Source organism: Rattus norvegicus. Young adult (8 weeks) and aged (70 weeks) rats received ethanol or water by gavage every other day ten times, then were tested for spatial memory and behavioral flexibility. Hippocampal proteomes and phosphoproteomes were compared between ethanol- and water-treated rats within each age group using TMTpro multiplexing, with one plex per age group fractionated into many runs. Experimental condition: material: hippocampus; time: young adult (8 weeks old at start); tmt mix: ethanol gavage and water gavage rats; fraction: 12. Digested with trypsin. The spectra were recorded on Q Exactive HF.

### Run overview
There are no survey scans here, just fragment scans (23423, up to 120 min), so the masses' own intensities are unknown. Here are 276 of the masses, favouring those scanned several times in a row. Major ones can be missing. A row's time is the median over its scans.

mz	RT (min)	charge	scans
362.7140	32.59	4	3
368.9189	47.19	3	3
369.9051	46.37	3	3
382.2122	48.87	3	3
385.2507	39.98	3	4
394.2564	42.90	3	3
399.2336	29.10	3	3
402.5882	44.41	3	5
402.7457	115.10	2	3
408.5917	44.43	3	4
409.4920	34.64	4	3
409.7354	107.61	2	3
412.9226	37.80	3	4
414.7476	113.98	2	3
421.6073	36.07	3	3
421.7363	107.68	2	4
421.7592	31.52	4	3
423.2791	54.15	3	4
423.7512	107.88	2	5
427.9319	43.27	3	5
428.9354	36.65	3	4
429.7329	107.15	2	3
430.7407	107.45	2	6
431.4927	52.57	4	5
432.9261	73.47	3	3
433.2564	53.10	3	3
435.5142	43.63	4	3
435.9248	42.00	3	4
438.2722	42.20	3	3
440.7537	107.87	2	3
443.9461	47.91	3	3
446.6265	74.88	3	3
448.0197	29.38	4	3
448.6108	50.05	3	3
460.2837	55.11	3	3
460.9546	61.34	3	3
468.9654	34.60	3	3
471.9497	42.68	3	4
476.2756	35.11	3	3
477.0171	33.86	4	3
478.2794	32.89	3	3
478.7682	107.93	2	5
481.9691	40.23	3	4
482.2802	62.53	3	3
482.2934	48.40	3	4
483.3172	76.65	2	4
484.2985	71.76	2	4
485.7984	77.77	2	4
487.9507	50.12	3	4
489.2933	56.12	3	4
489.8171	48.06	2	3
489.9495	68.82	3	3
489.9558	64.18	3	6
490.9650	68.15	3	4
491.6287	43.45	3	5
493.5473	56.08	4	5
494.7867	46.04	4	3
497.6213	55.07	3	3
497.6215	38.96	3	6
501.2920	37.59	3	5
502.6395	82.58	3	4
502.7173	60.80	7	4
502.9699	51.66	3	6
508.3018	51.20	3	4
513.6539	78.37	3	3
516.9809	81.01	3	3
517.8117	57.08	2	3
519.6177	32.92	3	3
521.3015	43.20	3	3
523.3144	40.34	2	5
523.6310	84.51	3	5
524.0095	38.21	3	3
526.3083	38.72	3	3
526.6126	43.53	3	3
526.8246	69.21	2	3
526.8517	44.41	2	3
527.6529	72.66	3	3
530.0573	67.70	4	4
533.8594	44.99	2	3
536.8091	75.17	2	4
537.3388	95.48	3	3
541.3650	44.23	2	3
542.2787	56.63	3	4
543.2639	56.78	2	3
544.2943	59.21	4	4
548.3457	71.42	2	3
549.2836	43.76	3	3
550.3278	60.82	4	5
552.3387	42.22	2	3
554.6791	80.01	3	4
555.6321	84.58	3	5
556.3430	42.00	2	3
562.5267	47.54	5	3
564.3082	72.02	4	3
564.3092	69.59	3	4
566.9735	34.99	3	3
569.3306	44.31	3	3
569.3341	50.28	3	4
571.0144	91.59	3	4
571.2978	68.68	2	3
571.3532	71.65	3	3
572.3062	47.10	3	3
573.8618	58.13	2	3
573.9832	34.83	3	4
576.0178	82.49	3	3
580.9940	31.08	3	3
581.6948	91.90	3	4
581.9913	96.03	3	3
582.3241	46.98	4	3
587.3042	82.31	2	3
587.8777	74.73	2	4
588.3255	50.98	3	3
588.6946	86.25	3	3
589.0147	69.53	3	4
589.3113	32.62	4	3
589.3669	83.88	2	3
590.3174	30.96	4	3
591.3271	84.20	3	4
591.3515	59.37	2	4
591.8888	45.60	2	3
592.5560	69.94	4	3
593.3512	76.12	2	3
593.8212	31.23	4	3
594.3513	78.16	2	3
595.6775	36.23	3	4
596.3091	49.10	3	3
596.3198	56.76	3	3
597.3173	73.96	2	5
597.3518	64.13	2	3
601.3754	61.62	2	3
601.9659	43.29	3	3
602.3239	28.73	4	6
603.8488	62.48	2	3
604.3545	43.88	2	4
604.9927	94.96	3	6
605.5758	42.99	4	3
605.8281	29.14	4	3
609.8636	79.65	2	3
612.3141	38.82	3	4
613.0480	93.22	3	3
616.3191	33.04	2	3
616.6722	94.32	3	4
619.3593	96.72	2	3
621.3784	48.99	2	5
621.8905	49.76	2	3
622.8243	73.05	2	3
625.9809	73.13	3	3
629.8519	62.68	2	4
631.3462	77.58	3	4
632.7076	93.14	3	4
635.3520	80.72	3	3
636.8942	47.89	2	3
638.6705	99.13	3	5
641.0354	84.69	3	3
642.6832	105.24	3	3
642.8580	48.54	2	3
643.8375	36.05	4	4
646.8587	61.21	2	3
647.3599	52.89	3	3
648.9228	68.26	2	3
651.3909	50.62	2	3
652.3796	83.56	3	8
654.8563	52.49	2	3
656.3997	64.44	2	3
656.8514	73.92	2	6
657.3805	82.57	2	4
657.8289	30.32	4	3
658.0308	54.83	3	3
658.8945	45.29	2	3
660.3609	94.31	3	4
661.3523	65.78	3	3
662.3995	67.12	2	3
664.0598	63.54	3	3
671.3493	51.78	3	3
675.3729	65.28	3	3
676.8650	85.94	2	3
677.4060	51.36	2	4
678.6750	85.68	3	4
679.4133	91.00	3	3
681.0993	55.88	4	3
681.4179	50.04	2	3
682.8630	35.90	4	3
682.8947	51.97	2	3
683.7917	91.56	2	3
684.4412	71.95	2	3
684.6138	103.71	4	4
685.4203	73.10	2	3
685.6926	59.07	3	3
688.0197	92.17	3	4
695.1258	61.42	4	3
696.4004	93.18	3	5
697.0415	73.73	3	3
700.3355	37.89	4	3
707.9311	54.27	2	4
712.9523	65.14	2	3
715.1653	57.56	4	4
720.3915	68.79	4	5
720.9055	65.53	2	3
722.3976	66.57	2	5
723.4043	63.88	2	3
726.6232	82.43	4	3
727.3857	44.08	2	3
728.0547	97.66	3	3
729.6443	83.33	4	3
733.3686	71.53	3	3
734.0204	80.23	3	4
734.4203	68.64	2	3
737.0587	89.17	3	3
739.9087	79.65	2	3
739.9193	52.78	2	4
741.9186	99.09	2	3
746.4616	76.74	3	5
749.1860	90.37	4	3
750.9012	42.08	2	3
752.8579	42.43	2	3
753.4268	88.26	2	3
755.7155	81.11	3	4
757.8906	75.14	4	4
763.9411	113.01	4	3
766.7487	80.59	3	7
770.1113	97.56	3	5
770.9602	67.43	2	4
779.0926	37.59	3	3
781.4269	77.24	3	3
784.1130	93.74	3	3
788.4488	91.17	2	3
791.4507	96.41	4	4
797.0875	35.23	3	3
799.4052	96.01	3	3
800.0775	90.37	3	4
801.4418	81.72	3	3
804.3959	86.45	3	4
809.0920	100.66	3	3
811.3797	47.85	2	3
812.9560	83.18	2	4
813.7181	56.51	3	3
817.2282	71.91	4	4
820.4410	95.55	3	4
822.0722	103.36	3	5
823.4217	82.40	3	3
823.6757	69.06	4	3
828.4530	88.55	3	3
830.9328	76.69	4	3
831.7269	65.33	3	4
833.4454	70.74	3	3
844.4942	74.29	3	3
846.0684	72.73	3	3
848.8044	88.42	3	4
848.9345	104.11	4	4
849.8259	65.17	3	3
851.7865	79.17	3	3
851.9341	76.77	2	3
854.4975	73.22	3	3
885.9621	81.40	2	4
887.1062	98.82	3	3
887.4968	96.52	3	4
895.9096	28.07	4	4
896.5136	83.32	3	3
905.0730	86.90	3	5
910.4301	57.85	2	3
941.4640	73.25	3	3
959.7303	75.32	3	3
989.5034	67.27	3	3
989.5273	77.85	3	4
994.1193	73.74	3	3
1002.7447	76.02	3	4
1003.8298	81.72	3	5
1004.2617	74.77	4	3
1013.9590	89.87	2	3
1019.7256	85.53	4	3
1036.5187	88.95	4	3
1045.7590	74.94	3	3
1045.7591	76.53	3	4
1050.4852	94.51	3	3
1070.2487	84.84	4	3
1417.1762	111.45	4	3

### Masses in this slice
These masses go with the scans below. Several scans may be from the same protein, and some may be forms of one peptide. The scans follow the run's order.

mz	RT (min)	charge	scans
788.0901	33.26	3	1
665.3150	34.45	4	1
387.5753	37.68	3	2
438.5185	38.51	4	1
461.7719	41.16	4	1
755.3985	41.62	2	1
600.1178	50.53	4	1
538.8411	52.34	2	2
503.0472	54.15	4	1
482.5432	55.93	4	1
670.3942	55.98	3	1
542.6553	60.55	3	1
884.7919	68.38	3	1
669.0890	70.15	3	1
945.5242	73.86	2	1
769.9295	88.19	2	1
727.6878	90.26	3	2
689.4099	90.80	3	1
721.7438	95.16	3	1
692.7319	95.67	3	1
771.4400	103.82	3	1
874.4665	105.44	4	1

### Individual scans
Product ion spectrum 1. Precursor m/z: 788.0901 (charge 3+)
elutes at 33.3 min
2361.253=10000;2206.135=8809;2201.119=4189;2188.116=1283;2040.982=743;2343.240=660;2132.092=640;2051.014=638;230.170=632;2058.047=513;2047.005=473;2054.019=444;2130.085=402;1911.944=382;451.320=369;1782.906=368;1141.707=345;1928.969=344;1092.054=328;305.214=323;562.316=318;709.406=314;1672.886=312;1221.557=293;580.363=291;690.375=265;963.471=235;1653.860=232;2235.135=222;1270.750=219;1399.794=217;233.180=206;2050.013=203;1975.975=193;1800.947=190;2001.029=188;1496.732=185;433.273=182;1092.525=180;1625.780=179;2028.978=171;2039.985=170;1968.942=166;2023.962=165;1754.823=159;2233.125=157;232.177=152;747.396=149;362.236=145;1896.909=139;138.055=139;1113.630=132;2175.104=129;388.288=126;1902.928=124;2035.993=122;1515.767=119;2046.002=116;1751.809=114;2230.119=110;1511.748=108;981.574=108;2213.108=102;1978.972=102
Assignments: y1 +K[TMTpro] (451.320), y2 +E (580.363), y3 +E (709.406), y4 +K[TMTpro] (1141.707), y5 +E (1270.750), y6 +E (1399.794), y9 +GSE (1672.886), y10 +Q (1800.947), y12 +AE (2001.029), b1 +[TMTpro]-G (362.236), b2 +A (433.273), b3 +E (562.316), b4 +Q (690.375), b5 +G (747.396), b7 +SE (963.471), b9 +EE (1221.557), b10 +K[TMTpro] (1653.860), b11 +E (1782.906), b12 +E (1911.944), tag ion (305.214)
Candidate sequences: {"[TMTpro]-GAEQGSEEEK[TMTpro]EEK[TMTpro]": "90%"}
From: ATP-binding cassette sub-family F member 1 (Abcf1, Q6MG08)

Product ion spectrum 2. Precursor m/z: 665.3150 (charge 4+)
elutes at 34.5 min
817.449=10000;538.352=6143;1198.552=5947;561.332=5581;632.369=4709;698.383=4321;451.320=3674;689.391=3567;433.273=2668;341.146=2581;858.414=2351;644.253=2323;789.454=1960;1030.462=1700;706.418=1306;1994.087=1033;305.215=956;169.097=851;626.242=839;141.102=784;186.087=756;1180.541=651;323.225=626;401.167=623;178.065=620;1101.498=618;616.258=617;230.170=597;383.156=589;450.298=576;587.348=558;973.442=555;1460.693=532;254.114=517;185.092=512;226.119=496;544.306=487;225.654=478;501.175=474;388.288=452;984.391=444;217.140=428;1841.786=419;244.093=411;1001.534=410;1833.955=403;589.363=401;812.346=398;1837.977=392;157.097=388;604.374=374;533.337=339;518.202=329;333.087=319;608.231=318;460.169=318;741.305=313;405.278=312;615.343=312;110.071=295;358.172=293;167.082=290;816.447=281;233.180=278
Assignments: y1 +K[TMTpro] (451.320), y2 +S (538.352), y3 +C[Carbamidomethyl] (698.383), y4 +C[Carbamidomethyl] (858.414), y5 +D (973.442), y6 +G (1030.462), y7 +A (1101.498), y8 +P (1198.552), y15 (1841.786), b1 +[TMTpro]-Q (433.273), b2 +Q (561.332), b3 +A (632.369), b4 +G (689.391), b5 +Q (817.449), b7 +PS (1001.534), b12 (1460.693), y8-H2O (1180.541), b2-NH3 (544.306), b3-NH3 (615.343), a1 (405.278), a2 (533.337), a3 (604.374), a5 (789.454), PA-CO internal (141.102), PS-CO internal (157.097), PS-H2O internal (167.082), PA internal (169.097), PS internal (185.092), GQ internal (186.087), QP internal (226.119), EGG internal (244.093), GDC[Carbamidomethyl] internal (333.087), GGEP internal (341.146), PSSE internal (401.167), PAGDC[Carbamidomethyl] internal (501.175), tag ion (305.215)
Candidate sequences: {"[TMTpro]-QQAGQPSSEGGEPAGDC[Carbamidomethyl]C[Carbamidomethyl]SK[TMTpro]": "99%"}
From: Protein phosphatase 1, regulatory subunit 3G (Ppp1r3g, A0ABK0LMU7)

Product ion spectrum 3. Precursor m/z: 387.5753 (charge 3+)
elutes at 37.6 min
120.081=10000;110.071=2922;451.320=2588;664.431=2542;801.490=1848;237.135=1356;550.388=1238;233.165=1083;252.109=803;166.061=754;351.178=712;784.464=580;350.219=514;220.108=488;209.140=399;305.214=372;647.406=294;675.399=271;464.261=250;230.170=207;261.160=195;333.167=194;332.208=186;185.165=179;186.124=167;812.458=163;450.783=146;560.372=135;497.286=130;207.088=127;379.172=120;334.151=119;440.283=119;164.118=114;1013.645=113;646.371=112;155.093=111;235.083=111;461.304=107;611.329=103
Assignments: y1 +K[TMTpro] (451.320), y2 +V (550.388), y3 +N (664.431), y4 +H (801.490), y5^2+ +V (450.783), y6 +L (1013.645), b2 +FL (261.160), b4 +VH (497.286), b5 +N (611.329), y3-NH3 (647.406), y4-NH3 (784.464), a2 (233.165), VH-CO internal (209.140), VH internal (237.135), HN internal (252.109), LVH internal (350.219), VHN internal (351.178), LVHN internal (464.261), Imm-H (110.071), Imm-F (120.081), tag ion (305.214)
Candidate sequences: {"FLVHNVK[TMTpro]": "99%"}
From: Large ribosomal subunit protein eL32 (Rpl32, P62912)

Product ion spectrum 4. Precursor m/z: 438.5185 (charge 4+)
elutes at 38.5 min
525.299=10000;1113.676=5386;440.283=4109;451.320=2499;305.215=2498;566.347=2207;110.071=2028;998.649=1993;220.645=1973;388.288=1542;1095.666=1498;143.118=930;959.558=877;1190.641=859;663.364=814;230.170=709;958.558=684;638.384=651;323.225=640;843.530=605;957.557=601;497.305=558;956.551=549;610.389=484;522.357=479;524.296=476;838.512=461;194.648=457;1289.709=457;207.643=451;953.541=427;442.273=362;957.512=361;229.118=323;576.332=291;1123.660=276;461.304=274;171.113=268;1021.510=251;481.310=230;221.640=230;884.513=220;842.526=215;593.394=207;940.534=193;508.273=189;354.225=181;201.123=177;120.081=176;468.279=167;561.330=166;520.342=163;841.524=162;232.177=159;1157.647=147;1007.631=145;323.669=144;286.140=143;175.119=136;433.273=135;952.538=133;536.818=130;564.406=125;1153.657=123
Assignments: y1 +K[TMTpro] (451.320), y2 +D (566.347), y3 +K[TMTpro] (998.649), y4 +D (1113.676), b1 +[TMTpro]-Y (468.279), b2 +G (525.299), b3 +I (638.384), y4-H2O (1095.666), a1 (440.283), a2 (497.305), a3 (610.389), GI-CO internal (143.118), GI internal (171.113), ID-CO internal (201.123), ID internal (229.118), GID internal (286.140), DK[TMTpro]D internal (663.364), tag ion (305.215)
Candidate sequences: {"[TMTpro]-YGIDK[TMTpro]DK[TMTpro]": "99%"}
From: Src substrate cortactin (Cttn, Q66HL2)

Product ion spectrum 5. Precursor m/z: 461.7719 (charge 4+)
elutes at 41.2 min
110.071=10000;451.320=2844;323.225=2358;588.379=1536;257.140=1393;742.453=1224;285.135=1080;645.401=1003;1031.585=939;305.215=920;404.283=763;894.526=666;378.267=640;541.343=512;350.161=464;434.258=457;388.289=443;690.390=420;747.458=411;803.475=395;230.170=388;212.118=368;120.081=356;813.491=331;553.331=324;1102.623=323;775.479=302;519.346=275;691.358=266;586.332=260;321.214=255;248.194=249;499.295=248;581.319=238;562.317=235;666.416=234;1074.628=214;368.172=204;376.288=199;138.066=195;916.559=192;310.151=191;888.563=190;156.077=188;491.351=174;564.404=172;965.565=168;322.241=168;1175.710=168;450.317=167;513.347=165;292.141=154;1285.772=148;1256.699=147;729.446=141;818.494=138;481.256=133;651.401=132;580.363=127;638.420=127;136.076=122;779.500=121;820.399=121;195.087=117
Assignments: y1 +K[TMTpro] (451.320), y2 +H (588.379), y3 +G (645.401), y4 +P (742.453), y5 +A (813.491), b3 +[TMTpro]-HFT (690.390), b4 +I (803.475), b5 +L (916.559), b6 +D (1031.585), b7 +A (1102.623), b9 +PG (1256.699), a4 (775.479), a5 (888.563), a7 (1074.628), GH internal (195.087), PGH internal (292.141), Imm-H (110.071), Imm-F (120.081), tag ion (305.215)
Candidate sequences: {"[TMTpro]-HFTILDAPGHK[TMTpro]": "99%"}
From: G1 to S phase transition 1 (Gspt1, M0RC00)

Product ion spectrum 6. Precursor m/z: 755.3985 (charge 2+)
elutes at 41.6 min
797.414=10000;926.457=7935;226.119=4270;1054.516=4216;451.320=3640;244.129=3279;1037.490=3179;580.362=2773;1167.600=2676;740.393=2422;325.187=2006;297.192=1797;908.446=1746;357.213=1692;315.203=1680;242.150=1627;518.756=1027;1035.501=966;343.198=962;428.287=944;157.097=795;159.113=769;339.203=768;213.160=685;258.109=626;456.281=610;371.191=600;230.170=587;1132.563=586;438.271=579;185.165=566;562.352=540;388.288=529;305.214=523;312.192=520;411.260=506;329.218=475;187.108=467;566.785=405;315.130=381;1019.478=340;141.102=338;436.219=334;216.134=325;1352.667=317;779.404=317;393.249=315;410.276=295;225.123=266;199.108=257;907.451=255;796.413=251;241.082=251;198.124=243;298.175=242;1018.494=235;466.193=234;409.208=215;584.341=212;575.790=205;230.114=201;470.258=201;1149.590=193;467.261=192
Assignments: y1 +K[TMTpro] (451.320), y2 +E (580.362), y3 +C[Carbamidomethyl] (740.393), y4 +G (797.414), y5 +E (926.457), y6 +Q (1054.516), y7 +L (1167.600), b2 +VG (157.097), b3 +S (244.129), b4 +V (343.198), b5 +L (456.281), b6 +Q (584.341), y2-H2O (562.352), y4-H2O (779.404), y5-H2O (908.446), y6-NH3 (1037.490), y6-H2O^2+ (518.756), y7-H2O (1149.590), y7-NH3^2+ (575.790), b3-H2O (226.119), b4-H2O (325.187), b5-H2O (438.271), a3 (216.134), a4 (315.203), a5 (428.287), SV-CO internal (159.113), VL-CO internal (185.165), SV internal (187.108), VL internal (213.160), QE-CO internal (230.114), LQ internal (242.150), QE internal (258.109), QEG internal (315.130), GSVL internal (357.213), LQE internal (371.191), VLQE internal (470.258), tag ion (305.214)
Candidate sequences: {"VGSVLQEGC[Carbamidomethyl]EK[TMTpro]": "99%"}
From: Succinate dehydrogenase [ubiquinone] flavoprotein subunit, mitochondrial (Sdha, Q920L2)

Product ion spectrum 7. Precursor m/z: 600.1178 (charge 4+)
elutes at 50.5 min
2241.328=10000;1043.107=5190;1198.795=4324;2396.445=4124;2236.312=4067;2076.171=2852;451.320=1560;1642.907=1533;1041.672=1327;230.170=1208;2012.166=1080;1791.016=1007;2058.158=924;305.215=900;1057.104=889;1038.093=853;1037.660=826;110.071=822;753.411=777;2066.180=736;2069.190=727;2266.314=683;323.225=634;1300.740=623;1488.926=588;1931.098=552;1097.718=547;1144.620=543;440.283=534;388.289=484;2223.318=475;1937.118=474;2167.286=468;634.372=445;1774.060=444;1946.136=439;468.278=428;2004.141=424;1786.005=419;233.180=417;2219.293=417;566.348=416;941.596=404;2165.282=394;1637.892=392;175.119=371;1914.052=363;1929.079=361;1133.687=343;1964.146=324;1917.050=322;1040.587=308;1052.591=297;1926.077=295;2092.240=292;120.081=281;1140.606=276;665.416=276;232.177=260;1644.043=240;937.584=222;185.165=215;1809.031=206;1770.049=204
Compared with scan 4, the neutral mass is about 646.40 Da heavier. Shared peaks include scan 4's b1, y1 and y2.
Assignments: y1 +K[TMTpro] (451.320), y2 +D (566.348), y3 +V (665.416), y4 +K[TMTpro] (1097.718), b1 +[TMTpro]-Y (468.278), b4 +GID (753.411), b6 +K[TMTpro]D (1300.740), a1 (440.283), tag ion (305.215)
Candidate sequences: {"[TMTpro]-YGIDK[TMTpro]DK[TMTpro]VDK[TMTpro]": "90%"}
From: Src substrate cortactin (Cttn, Q66HL2)

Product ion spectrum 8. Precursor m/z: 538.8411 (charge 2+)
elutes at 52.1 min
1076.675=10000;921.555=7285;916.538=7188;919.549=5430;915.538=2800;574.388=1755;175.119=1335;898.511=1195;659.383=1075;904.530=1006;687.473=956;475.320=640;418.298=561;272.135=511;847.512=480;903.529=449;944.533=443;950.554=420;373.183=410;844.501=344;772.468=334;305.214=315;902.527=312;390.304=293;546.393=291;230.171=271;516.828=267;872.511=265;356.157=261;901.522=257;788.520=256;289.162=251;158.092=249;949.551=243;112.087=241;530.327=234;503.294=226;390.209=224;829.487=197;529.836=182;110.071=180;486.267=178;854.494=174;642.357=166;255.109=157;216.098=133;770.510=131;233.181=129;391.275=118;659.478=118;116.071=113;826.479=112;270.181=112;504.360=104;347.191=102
Assignments: y1 +R (175.119), y2 +N (289.162), y3 +T (390.209), y4 +I (503.294), y6 +GV (659.383), b1 +[TMTpro]-I (418.298), b2 +G (475.320), b3 +V (574.388), b4 +I (687.473), b5 +T (788.520), y1-NH3 (158.092), y2-NH3 (272.135), y3-NH3 (373.183), y4-NH3 (486.267), y6-NH3 (642.357), b5-H2O (770.510), a1 (390.304), a3 (546.393), a4 (659.478), precursor-H2O^2+ (529.836), precursor-NH3^2+ (530.327), precursor (1076.675), Imm-R-NH3 (112.087), tag ion (305.214)
Candidate sequences: {"[TMTpro]-IGVITNR": "99%"}
From: Small ribosomal subunit protein eS4 (Rps4x, P62703)

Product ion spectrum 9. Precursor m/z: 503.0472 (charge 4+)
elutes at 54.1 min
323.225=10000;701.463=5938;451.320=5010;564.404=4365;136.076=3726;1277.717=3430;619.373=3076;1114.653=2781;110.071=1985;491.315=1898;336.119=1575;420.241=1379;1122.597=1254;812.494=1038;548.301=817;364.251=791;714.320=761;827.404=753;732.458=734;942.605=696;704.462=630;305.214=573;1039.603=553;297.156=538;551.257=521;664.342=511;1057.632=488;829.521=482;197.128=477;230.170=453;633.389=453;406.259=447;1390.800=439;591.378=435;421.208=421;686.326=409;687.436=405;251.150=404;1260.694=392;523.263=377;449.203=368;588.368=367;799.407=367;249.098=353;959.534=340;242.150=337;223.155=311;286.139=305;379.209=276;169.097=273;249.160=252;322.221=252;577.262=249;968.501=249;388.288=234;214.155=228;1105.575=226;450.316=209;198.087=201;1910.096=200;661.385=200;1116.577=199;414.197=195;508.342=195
Assignments: y1 +K[TMTpro] (451.320), y2 +L (564.404), y3 +H (701.463), y4 +Q (829.521), y5 +L (942.605), y6 +D (1057.632), y7 +G (1114.653), y8 +Y (1277.717), y9 +L (1390.800), b2 +[TMTpro]-VS (491.315), b3 +Q (619.373), b4 +L (732.458), y4-NH3 (812.494), y8-NH3 (1260.694), a3 (591.378), a4 (704.462), QL-CO internal (214.155), HL-CO internal (223.155), QL internal (242.150), HL internal (251.150), GDL internal (286.139), YGD internal (336.119), LQH internal (379.209), GDLQ internal (414.197), LYGD internal (449.203), Imm-H (110.071), Imm-Y (136.076), tag ion (305.214)
Candidate sequences: {"[TMTpro]-VSQLYGDLQHLK[TMTpro]": "99%"}
From: Succinate dehydrogenase [ubiquinone] flavoprotein subunit, mitochondrial (Sdha, Q920L2)

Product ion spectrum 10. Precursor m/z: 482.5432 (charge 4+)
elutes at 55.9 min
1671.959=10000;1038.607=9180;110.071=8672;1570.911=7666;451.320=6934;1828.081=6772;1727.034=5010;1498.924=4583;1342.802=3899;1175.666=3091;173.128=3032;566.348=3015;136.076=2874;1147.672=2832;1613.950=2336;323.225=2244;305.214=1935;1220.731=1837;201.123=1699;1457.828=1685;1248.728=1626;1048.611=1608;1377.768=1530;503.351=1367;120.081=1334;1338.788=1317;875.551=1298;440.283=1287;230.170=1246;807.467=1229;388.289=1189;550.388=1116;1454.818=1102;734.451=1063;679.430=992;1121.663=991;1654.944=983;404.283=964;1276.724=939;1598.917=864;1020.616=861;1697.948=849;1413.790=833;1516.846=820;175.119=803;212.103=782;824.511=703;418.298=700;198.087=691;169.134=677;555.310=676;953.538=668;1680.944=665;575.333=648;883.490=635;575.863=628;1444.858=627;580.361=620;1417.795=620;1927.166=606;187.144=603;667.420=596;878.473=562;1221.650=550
Assignments: y1 +K[TMTpro] (451.320), y2 +D (566.348), y3 +I (679.430), y5 +PV (875.551), b1 +[TMTpro]-V (404.283), b7^2+ (575.333), b8 +V (1248.728), a8 (1220.731), Imm-Y (136.076), tag ion (305.214)
Candidate sequences: {"[TMTpro]-VTLDYRPVIDK[TMTpro]": "90%"}
From: Succinate dehydrogenase [ubiquinone] flavoprotein subunit, mitochondrial (Sdha, Q920L2)

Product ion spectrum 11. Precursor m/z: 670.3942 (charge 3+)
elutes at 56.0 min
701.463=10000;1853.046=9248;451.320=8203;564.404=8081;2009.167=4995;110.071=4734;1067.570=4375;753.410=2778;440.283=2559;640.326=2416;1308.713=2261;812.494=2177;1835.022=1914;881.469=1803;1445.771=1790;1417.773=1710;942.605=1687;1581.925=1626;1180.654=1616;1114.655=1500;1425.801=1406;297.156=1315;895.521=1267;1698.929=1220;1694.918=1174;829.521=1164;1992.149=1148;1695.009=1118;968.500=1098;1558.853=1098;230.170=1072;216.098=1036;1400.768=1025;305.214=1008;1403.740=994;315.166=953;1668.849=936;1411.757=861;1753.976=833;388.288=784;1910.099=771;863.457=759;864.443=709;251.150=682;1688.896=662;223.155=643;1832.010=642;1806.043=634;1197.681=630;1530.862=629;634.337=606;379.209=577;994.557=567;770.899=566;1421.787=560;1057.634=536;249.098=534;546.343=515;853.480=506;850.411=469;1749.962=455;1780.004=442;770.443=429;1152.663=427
The same neutral mass as scan 9, at another charge, but 2 min later. The peaks in common include scan 9's y1, y2, y3, y4, y5, y6 and y7.
Assignments: y1 +K[TMTpro] (451.320), y2 +L (564.404), y3 +H (701.463), y4 +Q (829.521), y5 +L (942.605), y6 +D (1057.634), y7 +G (1114.655), b5 (895.521), b7 +GD (1067.570), b8 +L (1180.654), b9 +Q (1308.713), b10 +H (1445.771), b11 +L (1558.853), y4-NH3 (812.494), a8 (1152.663), a10 (1417.773), a11 (1530.862), precursor (2009.167), SQ internal (216.098), HL-CO internal (223.155), HL internal (251.150), LQH internal (379.209), Imm-H (110.071), tag ion (305.214)
Candidate sequences: {"[TMTpro]-VSQLYGDLQHLK[TMTpro]": "99%"}
From: Succinate dehydrogenase [ubiquinone] flavoprotein subunit, mitochondrial (Sdha, Q920L2)

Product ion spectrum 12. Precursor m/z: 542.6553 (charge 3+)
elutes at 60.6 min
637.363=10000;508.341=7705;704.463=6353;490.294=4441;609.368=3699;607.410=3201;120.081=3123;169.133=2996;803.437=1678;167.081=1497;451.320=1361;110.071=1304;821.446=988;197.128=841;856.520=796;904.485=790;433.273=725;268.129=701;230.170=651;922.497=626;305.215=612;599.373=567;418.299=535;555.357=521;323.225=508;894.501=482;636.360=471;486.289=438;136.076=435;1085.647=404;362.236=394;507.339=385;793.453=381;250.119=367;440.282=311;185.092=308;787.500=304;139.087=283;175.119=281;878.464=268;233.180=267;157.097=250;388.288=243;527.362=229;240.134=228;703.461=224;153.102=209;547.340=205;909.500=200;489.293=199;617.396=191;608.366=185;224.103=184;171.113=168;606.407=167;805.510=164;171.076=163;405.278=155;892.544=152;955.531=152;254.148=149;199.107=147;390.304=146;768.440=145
Assignments: y1 +K[TMTpro] (451.320), y2 +G (508.341), y3 +V (607.410), y4 +P (704.463), y5 +T (805.510), y6 +S (892.544), b1 +[TMTpro]-G (362.236), b2 +A (433.273), b3 +G (490.294), b4 +F (637.363), b6 +PS (821.446), b7 +T (922.497), y5-H2O (787.500), b6-H2O (803.437), b7-H2O (904.485), a2 (405.278), a4 (609.368), a6 (793.453), a7 (894.501), VG internal (157.097), PS-H2O internal (167.081), PV-CO internal (169.133), TP-CO internal (171.113), PS internal (185.092), PV internal (197.128), TP internal (199.107), PVG internal (254.148), Imm-F (120.081), tag ion (305.215)
Candidate sequences: {"[TMTpro]-GAGFPSTPVGK[TMTpro]": "99%"}
From: LSM family member 14B (Lsm14b, A0A0G2JZY0)

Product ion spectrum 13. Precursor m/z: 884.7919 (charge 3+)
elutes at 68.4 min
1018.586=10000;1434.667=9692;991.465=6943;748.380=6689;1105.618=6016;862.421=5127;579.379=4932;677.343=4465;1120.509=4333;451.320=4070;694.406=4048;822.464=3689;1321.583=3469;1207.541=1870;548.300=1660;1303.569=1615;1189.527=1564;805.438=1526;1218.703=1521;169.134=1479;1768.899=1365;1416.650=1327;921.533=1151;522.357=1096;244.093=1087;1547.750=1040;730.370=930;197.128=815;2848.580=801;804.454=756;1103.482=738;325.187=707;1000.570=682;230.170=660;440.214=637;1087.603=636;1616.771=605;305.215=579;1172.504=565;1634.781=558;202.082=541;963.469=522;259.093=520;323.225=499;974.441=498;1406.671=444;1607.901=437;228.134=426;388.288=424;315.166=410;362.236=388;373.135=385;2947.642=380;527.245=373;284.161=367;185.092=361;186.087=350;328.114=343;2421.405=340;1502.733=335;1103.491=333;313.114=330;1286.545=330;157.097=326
Assignments: y1 +K[TMTpro] (451.320), y2 +A (522.357), y3 +G (579.379), y4 +D (694.406), y5 +Q (822.464), y6 +V (921.533), y7 +P (1018.586), y8 +S (1105.618), y9 +L (1218.703), b1 +[TMTpro]-G (362.236), b3 +GE (548.300), b4 +E (677.343), b5 +A (748.380), b6 +N (862.421), b7 +E (991.465), b8 +E (1120.509), b9 +S (1207.541), b10 +N (1321.583), b11 +L (1434.667), b12 +L (1547.750), b13 +S (1634.781), y5-H2O (804.454), y5-NH3 (805.438), y7-H2O (1000.570), y8-H2O (1087.603), b5-H2O (730.370), b7-NH3 (974.441), b8-NH3 (1103.482), b9-H2O (1189.527), b10-H2O (1303.569), b11-H2O (1416.650), b13-H2O (1616.771), a7 (963.469), a11 (1406.671), SP-CO internal (157.097), PV-CO internal (169.134), SP internal (185.092), AN internal (186.087), PV internal (197.128), SN internal (202.082), NL internal (228.134), NE internal (244.093), EE internal (259.093), SPV internal (284.161), SNL internal (315.166), PVQ internal (325.187), NEE internal (373.135), PVQD internal (440.214), tag ion (305.215)
Candidate sequences: {"[TMTpro]-GGEEANEESNLLSPVQDGAK[TMTpro]": "99%"}
From: Inositol 1,4,5-trisphosphate-gated calcium channel ITPR2 (Itpr2, P29995)

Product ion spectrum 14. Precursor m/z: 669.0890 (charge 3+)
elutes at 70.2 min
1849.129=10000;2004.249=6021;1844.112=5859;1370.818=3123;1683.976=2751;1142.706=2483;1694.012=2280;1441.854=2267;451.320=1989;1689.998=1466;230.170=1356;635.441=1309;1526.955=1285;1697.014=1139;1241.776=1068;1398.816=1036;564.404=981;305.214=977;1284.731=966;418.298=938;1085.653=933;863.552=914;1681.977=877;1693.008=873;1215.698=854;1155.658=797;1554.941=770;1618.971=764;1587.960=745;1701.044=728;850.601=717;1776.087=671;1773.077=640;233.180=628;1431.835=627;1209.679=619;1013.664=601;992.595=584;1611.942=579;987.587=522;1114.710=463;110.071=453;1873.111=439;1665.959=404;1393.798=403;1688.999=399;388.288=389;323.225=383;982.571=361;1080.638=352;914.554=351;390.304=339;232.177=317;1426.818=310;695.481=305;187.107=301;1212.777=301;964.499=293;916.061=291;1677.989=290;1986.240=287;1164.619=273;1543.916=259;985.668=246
Assignments: y1 +K[TMTpro] (451.320), y2 +L (564.404), y3 +A (635.441), y5 +VE (863.552), y6 +E (992.595), y7 +Y (1155.658), y8 +K[TMTpro] (1587.960), b1 +[TMTpro]-L (418.298), b2 +K[TMTpro] (850.601), b3 +Y (1013.664), b4 +E (1142.706), b5 +V (1241.776), b6 +E (1370.818), b7 +A (1441.854), b8 +L (1554.941), a1 (390.304), a3 (985.668), a4 (1114.710), tag ion (305.214)
Candidate sequences: {"[TMTpro]-LK[TMTpro]YEVEALK[TMTpro]": "99%"}
From: Nuclear distribution protein nudE-like 1 (Ndel1, Q78PB6)

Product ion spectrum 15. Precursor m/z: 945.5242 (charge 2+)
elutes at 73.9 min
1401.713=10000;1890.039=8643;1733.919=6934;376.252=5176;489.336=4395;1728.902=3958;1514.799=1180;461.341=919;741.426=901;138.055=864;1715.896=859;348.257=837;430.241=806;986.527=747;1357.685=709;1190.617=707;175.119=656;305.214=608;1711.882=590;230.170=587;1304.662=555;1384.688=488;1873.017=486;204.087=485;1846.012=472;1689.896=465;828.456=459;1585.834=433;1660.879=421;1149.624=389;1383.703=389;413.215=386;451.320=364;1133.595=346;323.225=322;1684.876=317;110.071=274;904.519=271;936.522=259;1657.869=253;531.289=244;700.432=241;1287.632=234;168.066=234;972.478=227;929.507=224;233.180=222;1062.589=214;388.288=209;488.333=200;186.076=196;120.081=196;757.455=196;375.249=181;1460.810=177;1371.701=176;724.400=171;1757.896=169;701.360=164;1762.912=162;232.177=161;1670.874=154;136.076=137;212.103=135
Assignments: y1 +R (175.119), y4 +PSA (430.241), y5 +T (531.289), y7 +PL (741.426), y8 +S (828.456), y9 +T (929.507), y10 +G (986.527), y11 +F (1133.595), y12 +G (1190.617), y13 +N (1304.662), y14 +P (1401.713), y14^2+ (701.360), y15 +I (1514.799), b1 +[TMTpro]-A (376.252), b2 +I (489.336), b4 +PN (700.432), b5 +G (757.455), b6 +F (904.519), b8 +GT (1062.589), b9 +S (1149.624), b12 +PLT (1460.810), y4-NH3 (413.215), y7-NH3 (724.400), y13-NH3 (1287.632), y14-H2O (1383.703), y14-NH3 (1384.688), a1 (348.257), a2 (461.341), precursor-H2O^2+ (936.522), precursor (1890.039), PN internal (212.103), Imm-F (120.081), tag ion (305.214)
Candidate sequences: {"[TMTpro]-AIPNGFGTSPLTPSAR": "99%"}
From: Nuclear distribution protein nudE-like 1 (Ndel1, Q78PB6)

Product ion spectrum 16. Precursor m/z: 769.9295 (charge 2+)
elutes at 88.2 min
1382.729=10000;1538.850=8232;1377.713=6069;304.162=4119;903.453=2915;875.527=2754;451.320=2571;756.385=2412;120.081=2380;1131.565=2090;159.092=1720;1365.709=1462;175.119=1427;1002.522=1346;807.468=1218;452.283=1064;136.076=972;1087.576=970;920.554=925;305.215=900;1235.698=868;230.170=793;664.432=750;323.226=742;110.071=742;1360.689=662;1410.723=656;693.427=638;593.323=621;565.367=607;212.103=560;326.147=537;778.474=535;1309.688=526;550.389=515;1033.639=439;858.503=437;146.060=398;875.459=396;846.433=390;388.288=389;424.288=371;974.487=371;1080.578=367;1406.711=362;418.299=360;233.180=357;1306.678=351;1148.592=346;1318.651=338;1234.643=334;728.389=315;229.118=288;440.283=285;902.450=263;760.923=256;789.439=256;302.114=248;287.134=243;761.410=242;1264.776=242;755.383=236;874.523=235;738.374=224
Assignments: y1 +R (175.119), y2 +E (304.162), y7 (846.433), y8 +Q (974.487), y9 +L (1087.576), b1 +[TMTpro]-F (452.283), b2 +L (565.367), b3 +Q (693.427), b4 +N (807.468), b5 +L (920.554), b6 +L (1033.639), b8 +SD (1235.698), y2-NH3 (287.134), a1 (424.288), precursor-H2O^2+ (760.923), precursor-NH3^2+ (761.410), precursor (1538.850), Imm-F (120.081), tag ion (305.215)
Candidate sequences: {"[TMTpro]-FLQNLLSDER": "99%"}
From: Sorting nexin 25 (Snx25, A0A8I5ZS17)

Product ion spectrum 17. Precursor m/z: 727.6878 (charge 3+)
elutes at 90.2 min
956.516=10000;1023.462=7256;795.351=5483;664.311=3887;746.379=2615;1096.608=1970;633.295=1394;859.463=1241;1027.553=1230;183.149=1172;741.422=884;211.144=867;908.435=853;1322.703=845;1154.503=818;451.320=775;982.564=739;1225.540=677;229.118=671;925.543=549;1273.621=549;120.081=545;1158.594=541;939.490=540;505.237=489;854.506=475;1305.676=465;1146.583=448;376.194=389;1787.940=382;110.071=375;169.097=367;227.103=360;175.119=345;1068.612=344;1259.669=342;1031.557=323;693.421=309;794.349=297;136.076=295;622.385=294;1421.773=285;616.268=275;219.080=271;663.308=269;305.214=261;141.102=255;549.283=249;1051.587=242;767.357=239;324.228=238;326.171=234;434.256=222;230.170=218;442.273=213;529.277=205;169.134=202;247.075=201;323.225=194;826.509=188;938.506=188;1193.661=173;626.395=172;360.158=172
Assignments: y1 +R (175.119), y3 +NS (376.194), y4 +E (505.237), y5 +Q (633.295), y6 +L (746.379), y7 +L (859.463), y8 +P (956.516), y9 +A (1027.553), y10 +M (1158.594), y11 +D (1273.621), b1 +[TMTpro]-E (434.256), b2 +D (549.283), b3 +D (664.311), b4 +M (795.351), b5 +L (908.435), b6 +D (1023.462), b7 +M (1154.503), b8 +A (1225.540), y5-NH3 (616.268), y8-H2O (938.506), y8-NH3 (939.490), a4 (767.357), AP-CO internal (141.102), AP internal (169.097), PL-CO internal (183.149), PL internal (211.144), DM-CO internal (219.080), LD internal (229.118), DM internal (247.075), PLL internal (324.228), DML internal (360.158), tag ion (305.214)
Candidate sequences: {"[TMTpro]-EDDMLDMAPLLQENSR": "99%"}
From: Ferredoxin-2, mitochondrial (Fdx2, A6JNN6)

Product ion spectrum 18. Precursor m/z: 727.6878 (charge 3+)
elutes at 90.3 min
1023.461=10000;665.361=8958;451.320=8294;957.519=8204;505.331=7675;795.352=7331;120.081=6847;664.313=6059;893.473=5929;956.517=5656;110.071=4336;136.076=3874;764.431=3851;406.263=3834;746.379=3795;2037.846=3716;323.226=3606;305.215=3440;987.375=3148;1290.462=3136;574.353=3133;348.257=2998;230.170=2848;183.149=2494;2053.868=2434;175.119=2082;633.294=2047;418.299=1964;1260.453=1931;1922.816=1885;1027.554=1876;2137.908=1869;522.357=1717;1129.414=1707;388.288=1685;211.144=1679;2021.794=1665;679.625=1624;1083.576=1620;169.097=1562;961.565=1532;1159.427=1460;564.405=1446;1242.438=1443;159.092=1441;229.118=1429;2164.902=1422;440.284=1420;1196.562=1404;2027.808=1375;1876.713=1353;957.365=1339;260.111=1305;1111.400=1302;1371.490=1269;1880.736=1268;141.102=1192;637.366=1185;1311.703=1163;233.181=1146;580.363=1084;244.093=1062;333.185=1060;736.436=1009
Same precursor as scan 17 and at about the same time. Shared peaks include scan 17's b3, b4, b6, y1, y5, y6, y8 and y9.
Assignments: y1 +R (175.119), y5 (633.294), y6 +L (746.379), y8 +PL (956.517), y9 +A (1027.554), b3 +[TMTpro]-EDD (664.313), b4 +M (795.352), b6 +LD (1023.461), a1 (406.263), tag ion (305.215)
Candidate sequences: {"[TMTpro]-EDDMLDMAPLLQENSR": "99%"}
From: Ferredoxin-2, mitochondrial (Fdx2, A6JNN6)

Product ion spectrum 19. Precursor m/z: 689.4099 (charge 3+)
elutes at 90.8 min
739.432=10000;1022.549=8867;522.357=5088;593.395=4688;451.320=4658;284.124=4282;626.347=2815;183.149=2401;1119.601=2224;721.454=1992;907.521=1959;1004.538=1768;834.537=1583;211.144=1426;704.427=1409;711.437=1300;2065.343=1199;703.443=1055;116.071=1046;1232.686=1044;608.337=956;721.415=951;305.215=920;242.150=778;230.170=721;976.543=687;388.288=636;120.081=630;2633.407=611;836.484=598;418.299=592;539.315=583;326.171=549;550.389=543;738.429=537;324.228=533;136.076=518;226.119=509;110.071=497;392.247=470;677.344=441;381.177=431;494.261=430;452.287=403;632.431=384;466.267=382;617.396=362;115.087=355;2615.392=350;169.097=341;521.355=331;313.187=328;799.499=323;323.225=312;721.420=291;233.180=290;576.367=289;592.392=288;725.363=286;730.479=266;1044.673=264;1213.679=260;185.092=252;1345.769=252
Assignments: y1 +K[TMTpro] (451.320), y2 +A (522.357), y3 +A (593.395), y4 +Q (721.454), y5 +L (834.537), y7 +PI (1044.673), b1 +[TMTpro]-S (392.247), b2 +F (539.315), b3 +S (626.347), b4 +L (739.432), b5 +P (836.484), b6 +A (907.521), b7 +D (1022.549), b8 +P (1119.601), b9 +I (1232.686), b10 +L (1345.769), y3-NH3 (576.367), y4-H2O (703.443), y4-NH3 (704.427), b3-H2O (608.337), b4-H2O (721.420), b7-H2O (1004.538), a4 (711.437), PA internal (169.097), LP-CO internal (183.149), LP internal (211.144), LQ internal (242.150), PAD internal (284.124), LQA internal (313.187), PIL internal (324.228), DPI internal (326.171), PADP internal (381.177), PILQ internal (452.287), PADPI internal (494.261), Imm-F (120.081), tag ion (305.215)
Candidate sequences: {"[TMTpro]-SFSLPADPILQAAK[TMTpro]": "99%"}
From: Protein phosphatase 1, regulatory subunit 3G (Ppp1r3g, A0ABK0LMU7)

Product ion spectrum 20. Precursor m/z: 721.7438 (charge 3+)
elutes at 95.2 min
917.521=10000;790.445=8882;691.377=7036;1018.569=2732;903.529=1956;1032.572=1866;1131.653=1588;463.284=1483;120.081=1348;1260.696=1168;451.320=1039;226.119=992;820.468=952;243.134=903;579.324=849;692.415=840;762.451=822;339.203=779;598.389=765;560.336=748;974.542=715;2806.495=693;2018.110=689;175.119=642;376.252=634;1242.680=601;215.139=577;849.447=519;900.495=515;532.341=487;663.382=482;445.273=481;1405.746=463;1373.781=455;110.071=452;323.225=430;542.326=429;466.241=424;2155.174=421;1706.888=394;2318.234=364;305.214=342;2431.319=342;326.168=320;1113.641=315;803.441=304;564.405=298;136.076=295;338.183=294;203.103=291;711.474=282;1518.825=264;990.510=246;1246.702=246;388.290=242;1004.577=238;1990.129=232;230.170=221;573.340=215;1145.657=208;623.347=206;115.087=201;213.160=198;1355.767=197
Assignments: y1 +R (175.119), y2 +Y (338.183), y3 +Q (466.241), y4 +I (579.324), y5 +I (692.415), y6 +Q (820.468), y7 +P (917.521), y8 +T (1018.569), y9 +L (1131.653), y10 +E (1260.696), y11 +L (1373.781), b1 +[TMTpro]-A (376.252), b2 +S (463.284), b3 +P (560.336), b4 +M (691.377), b5 +V (790.445), b6 +L (903.529), b7 +E (1032.572), b8 +L (1145.657), b9 +T (1246.702), y6-NH3 (803.441), y7-NH3 (900.495), y9-H2O (1113.641), y10-H2O (1242.680), y11-H2O (1355.767), b2-H2O (445.273), b3-H2O (542.326), a3 (532.341), a4 (663.382), a5 (762.451), a7 (1004.577), VL internal (213.160), LT internal (215.139), PQ internal (226.119), LE internal (243.134), PQI internal (339.203), Imm-Y (136.076), tag ion (305.214)
Candidate sequences: {"[TMTpro]-ASPMVLELTPQIIQYR": "99%"}
From: Transcription termination factor 2, mitochondrial (Mterf2, Q5XIE2)

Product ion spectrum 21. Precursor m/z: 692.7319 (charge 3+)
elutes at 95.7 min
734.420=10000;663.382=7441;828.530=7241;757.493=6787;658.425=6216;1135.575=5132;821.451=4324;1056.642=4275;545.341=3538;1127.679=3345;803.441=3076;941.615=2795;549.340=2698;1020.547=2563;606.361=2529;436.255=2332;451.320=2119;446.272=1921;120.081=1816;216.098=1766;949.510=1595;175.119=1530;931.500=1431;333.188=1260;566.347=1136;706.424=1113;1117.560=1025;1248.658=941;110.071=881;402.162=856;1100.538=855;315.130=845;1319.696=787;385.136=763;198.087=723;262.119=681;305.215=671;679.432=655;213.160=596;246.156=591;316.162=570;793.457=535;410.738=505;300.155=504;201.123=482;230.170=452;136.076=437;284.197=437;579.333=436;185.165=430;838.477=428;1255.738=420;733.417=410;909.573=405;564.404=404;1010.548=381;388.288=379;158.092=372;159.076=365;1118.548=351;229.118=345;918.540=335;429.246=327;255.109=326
Assignments: y1 +R (175.119), y2 +A (246.156), y3 +S (333.188), y4 +I (446.272), y5 +V (545.341), y6 +L (658.425), y7 +V (757.493), y8 +A (828.530), y9 +L (941.615), y10 +D (1056.642), y11 +A (1127.679), y12 +Q (1255.738), b1 +[TMTpro]-M (436.255), b2 +I (549.340), b3 +G (606.361), b4 +G (663.382), b5 +A (734.420), b6 +S (821.451), b7 +Q (949.510), b8 +A (1020.547), b9 +D (1135.575), b10 +L (1248.658), b11 +A (1319.696), y1-NH3 (158.092), y3-NH3 (316.162), y4-NH3 (429.246), b6-H2O (803.441), b7-H2O (931.500), b9-H2O (1117.560), b9-NH3 (1118.548), a5 (706.424), a6 (793.457), AS internal (159.076), VL-CO internal (185.165), SQ-H2O internal (198.087), IS internal (201.123), VL internal (213.160), SQ internal (216.098), DL internal (229.118), LAV internal (284.197), ADL internal (300.155), QAD internal (315.130), SQAD internal (402.162), tag ion (305.215)
Candidate sequences: {"[TMTpro]-MIGGASQADLAVLVISAR": "99%"}
From: G1 to S phase transition 1 (Gspt1, M0RC00)

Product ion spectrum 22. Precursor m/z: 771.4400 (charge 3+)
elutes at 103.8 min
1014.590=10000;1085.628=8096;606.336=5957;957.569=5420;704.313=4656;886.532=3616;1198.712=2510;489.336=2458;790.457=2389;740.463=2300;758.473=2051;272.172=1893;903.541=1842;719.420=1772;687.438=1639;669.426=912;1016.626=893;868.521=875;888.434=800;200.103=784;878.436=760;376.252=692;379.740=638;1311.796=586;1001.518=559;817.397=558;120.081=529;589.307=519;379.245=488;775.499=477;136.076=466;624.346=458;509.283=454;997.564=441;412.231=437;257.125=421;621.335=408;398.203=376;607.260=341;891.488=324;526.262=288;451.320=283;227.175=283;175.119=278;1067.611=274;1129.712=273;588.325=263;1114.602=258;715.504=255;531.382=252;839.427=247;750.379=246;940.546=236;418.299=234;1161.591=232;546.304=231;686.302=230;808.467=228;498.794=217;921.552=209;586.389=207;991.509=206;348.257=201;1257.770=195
Assignments: y1 +R (175.119), y2 +P (272.172), y5 +PAS[Phospho] (607.260), y6 +P (704.313), y7 +L (817.397), y8 +A (888.434), y9 +L (1001.518), y10 +L (1114.602), b1 +[TMTpro]-A (376.252), b2 +L (489.336), b3 +P (586.389), b4 +T (687.438), b5 +A (758.473), b6 +Q (886.532), b7 +A (957.569), b8 +G (1014.590), b9 +A (1085.628), b10 +L (1198.712), b11 +L (1311.796), y4-H3PO4 (412.231), y5-H3PO4 (509.283), y6-H3PO4 (606.336), y6-H2O (686.302), y7-H3PO4 (719.420), y8-H3PO4 (790.457), y9-H3PO4 (903.541), y10-H3PO4 (1016.626), y11-H3PO4 (1129.712), y13-H3PO4 (1257.770), b4-H2O (669.426), b5-H2O (740.463), b6-H2O (868.521), b7-NH3 (940.546), b8-NH3 (997.564), b9-H2O (1067.611), a1 (348.257), AQ internal (200.103), LL internal (227.175), QAG internal (257.125), PTAQ internal (398.203), PTAQAG internal (526.262)
Candidate sequences: {"[TMTpro]-ALPTAQAGALLLALPPAS[Phospho]PR": "98%"}
From: Immunity-related GTPase Q (Irgq, A0ABK0M2S5)

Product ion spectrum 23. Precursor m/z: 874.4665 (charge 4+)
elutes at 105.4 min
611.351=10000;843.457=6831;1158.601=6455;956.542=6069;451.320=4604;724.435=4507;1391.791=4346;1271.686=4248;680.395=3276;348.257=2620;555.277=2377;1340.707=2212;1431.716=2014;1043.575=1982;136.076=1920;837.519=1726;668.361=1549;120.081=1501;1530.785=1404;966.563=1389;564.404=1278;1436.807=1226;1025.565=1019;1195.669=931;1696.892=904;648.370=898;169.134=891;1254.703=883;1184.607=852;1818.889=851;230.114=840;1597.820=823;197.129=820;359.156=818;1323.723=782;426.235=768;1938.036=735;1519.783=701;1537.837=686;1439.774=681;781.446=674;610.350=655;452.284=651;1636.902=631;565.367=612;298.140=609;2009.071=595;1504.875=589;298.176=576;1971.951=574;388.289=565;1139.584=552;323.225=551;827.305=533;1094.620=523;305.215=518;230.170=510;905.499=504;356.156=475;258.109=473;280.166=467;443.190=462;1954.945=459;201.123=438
Assignments: y1 +K[TMTpro] (451.320), y2 +C[Carbamidomethyl] (611.351), y3 +I (724.435), y4 +L (837.519), y5 +E (966.563), y6 +Q (1094.620), y7 +T (1195.669), y9 +PV (1391.791), y10 +I (1504.875), b1 +[TMTpro]-F (452.284), b2 +L (565.367), b3 +D (680.395), b4 +Y (843.457), b5 +L (956.542), b6 +S (1043.575), b7 +D (1158.601), b8 +L (1271.686), b9 +C[Carbamidomethyl] (1431.716), b10 +V (1530.785), b13 +SNS (1818.889), b6-H2O (1025.565), PV-CO internal (169.134), PV internal (197.129), LS internal (201.123), TQ internal (230.114), QE internal (258.109), PVT-H2O internal (280.166), PVT internal (298.176), TQE internal (359.156), PVTQ internal (426.235), PVTQE internal (555.277), PVTQEL internal (668.361), Imm-F (120.081), Imm-Y (136.076), tag ion (305.215)
Candidate sequences: {"[TMTpro]-FLDYLSDLC[Carbamidomethyl]VSNSTAIPVTQELIC[Carbamidomethyl]K[TMTpro]": "99%"}
From: Inositol 1,4,5-trisphosphate-gated calcium channel ITPR2 (Itpr2, P29995)

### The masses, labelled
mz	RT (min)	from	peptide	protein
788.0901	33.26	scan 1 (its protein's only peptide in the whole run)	[TMTpro]-GAEQGSEEEK[TMTpro]EEK[TMTpro]	Abcf1 (rests on one peptide)
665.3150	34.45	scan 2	[TMTpro]-QQAGQPSSEGGEPAGDC[Carbamidomethyl]C[Carbamidomethyl]SK[TMTpro]	Ppp1r3g
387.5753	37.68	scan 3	FLVHNVK[TMTpro]	Rpl32
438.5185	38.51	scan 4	[TMTpro]-YGIDK[TMTpro]DK[TMTpro]	Cttn
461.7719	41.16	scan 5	[TMTpro]-HFTILDAPGHK[TMTpro]	Gspt1
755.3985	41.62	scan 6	VGSVLQEGC[Carbamidomethyl]EK[TMTpro]	Sdha
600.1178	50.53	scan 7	[TMTpro]-YGIDK[TMTpro]DK[TMTpro]VDK[TMTpro]	Cttn
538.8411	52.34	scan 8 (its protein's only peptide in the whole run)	[TMTpro]-IGVITNR	Rps4x (rests on one peptide)
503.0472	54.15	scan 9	[TMTpro]-VSQLYGDLQHLK[TMTpro]	Sdha
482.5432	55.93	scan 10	[TMTpro]-VTLDYRPVIDK[TMTpro]	Sdha
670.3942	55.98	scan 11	[TMTpro]-VSQLYGDLQHLK[TMTpro]	Sdha
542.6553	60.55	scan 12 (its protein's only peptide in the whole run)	[TMTpro]-GAGFPSTPVGK[TMTpro]	Lsm14b (rests on one peptide)
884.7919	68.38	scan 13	[TMTpro]-GGEEANEESNLLSPVQDGAK[TMTpro]	Itpr2
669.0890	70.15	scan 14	[TMTpro]-LK[TMTpro]YEVEALK[TMTpro]	Ndel1
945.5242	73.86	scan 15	[TMTpro]-AIPNGFGTSPLTPSAR	Ndel1
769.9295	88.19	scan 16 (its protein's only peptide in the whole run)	[TMTpro]-FLQNLLSDER	Snx25 (rests on one peptide)
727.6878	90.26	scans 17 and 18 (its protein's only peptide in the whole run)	[TMTpro]-EDDMLDMAPLLQENSR	Fdx2 (rests on one peptide)
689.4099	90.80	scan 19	[TMTpro]-SFSLPADPILQAAK[TMTpro]	Ppp1r3g
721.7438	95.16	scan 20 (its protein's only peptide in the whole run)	[TMTpro]-ASPMVLELTPQIIQYR	Mterf2 (rests on one peptide)
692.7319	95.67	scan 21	[TMTpro]-MIGGASQADLAVLVISAR	Gspt1
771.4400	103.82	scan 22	[TMTpro]-ALPTAQAGALLLALPPAS[Phospho]PR	Irgq
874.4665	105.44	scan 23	[TMTpro]-FLDYLSDLC[Carbamidomethyl]VSNSTAIPVTQELIC[Carbamidomethyl]K[TMTpro]	Itpr2

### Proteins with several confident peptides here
- Scans 2 and 19: 2 peptides of Protein phosphatase 1, regulatory subunit 3G (Ppp1r3g, A0ABK0LMU7). These scans cover residues 79-92 and 98-117 of its 347 residues.
- Scans 4 and 7: 2 peptides of Src substrate cortactin (Cttn, Q66HL2). These scans cover residues 199-208 of its 509 residues.
- Scans 5 and 21: 2 peptides of G1 to S phase transition 1 (Gspt1, M0RC00). These scans cover residues 290-300 and 306-323 of its 636 residues.
- Scans 6, 9, 10 and 11: 3 peptides of Succinate dehydrogenase [ubiquinone] flavoprotein subunit, mitochondrial (Sdha, Q920L2). These scans cover residues 520-542 and 629-639 of its 656 residues.
- Scans 13 and 23: 2 peptides of Inositol 1,4,5-trisphosphate-gated calcium channel ITPR2 (Itpr2, P29995). These scans cover residues 630-654 and 1148-1167 of its 2701 residues.
- Scans 14 and 15: 2 peptides of Nuclear distribution protein nudE-like 1 (Ndel1, Q78PB6). These scans cover residues 72-80 and 234-249 of its 345 residues.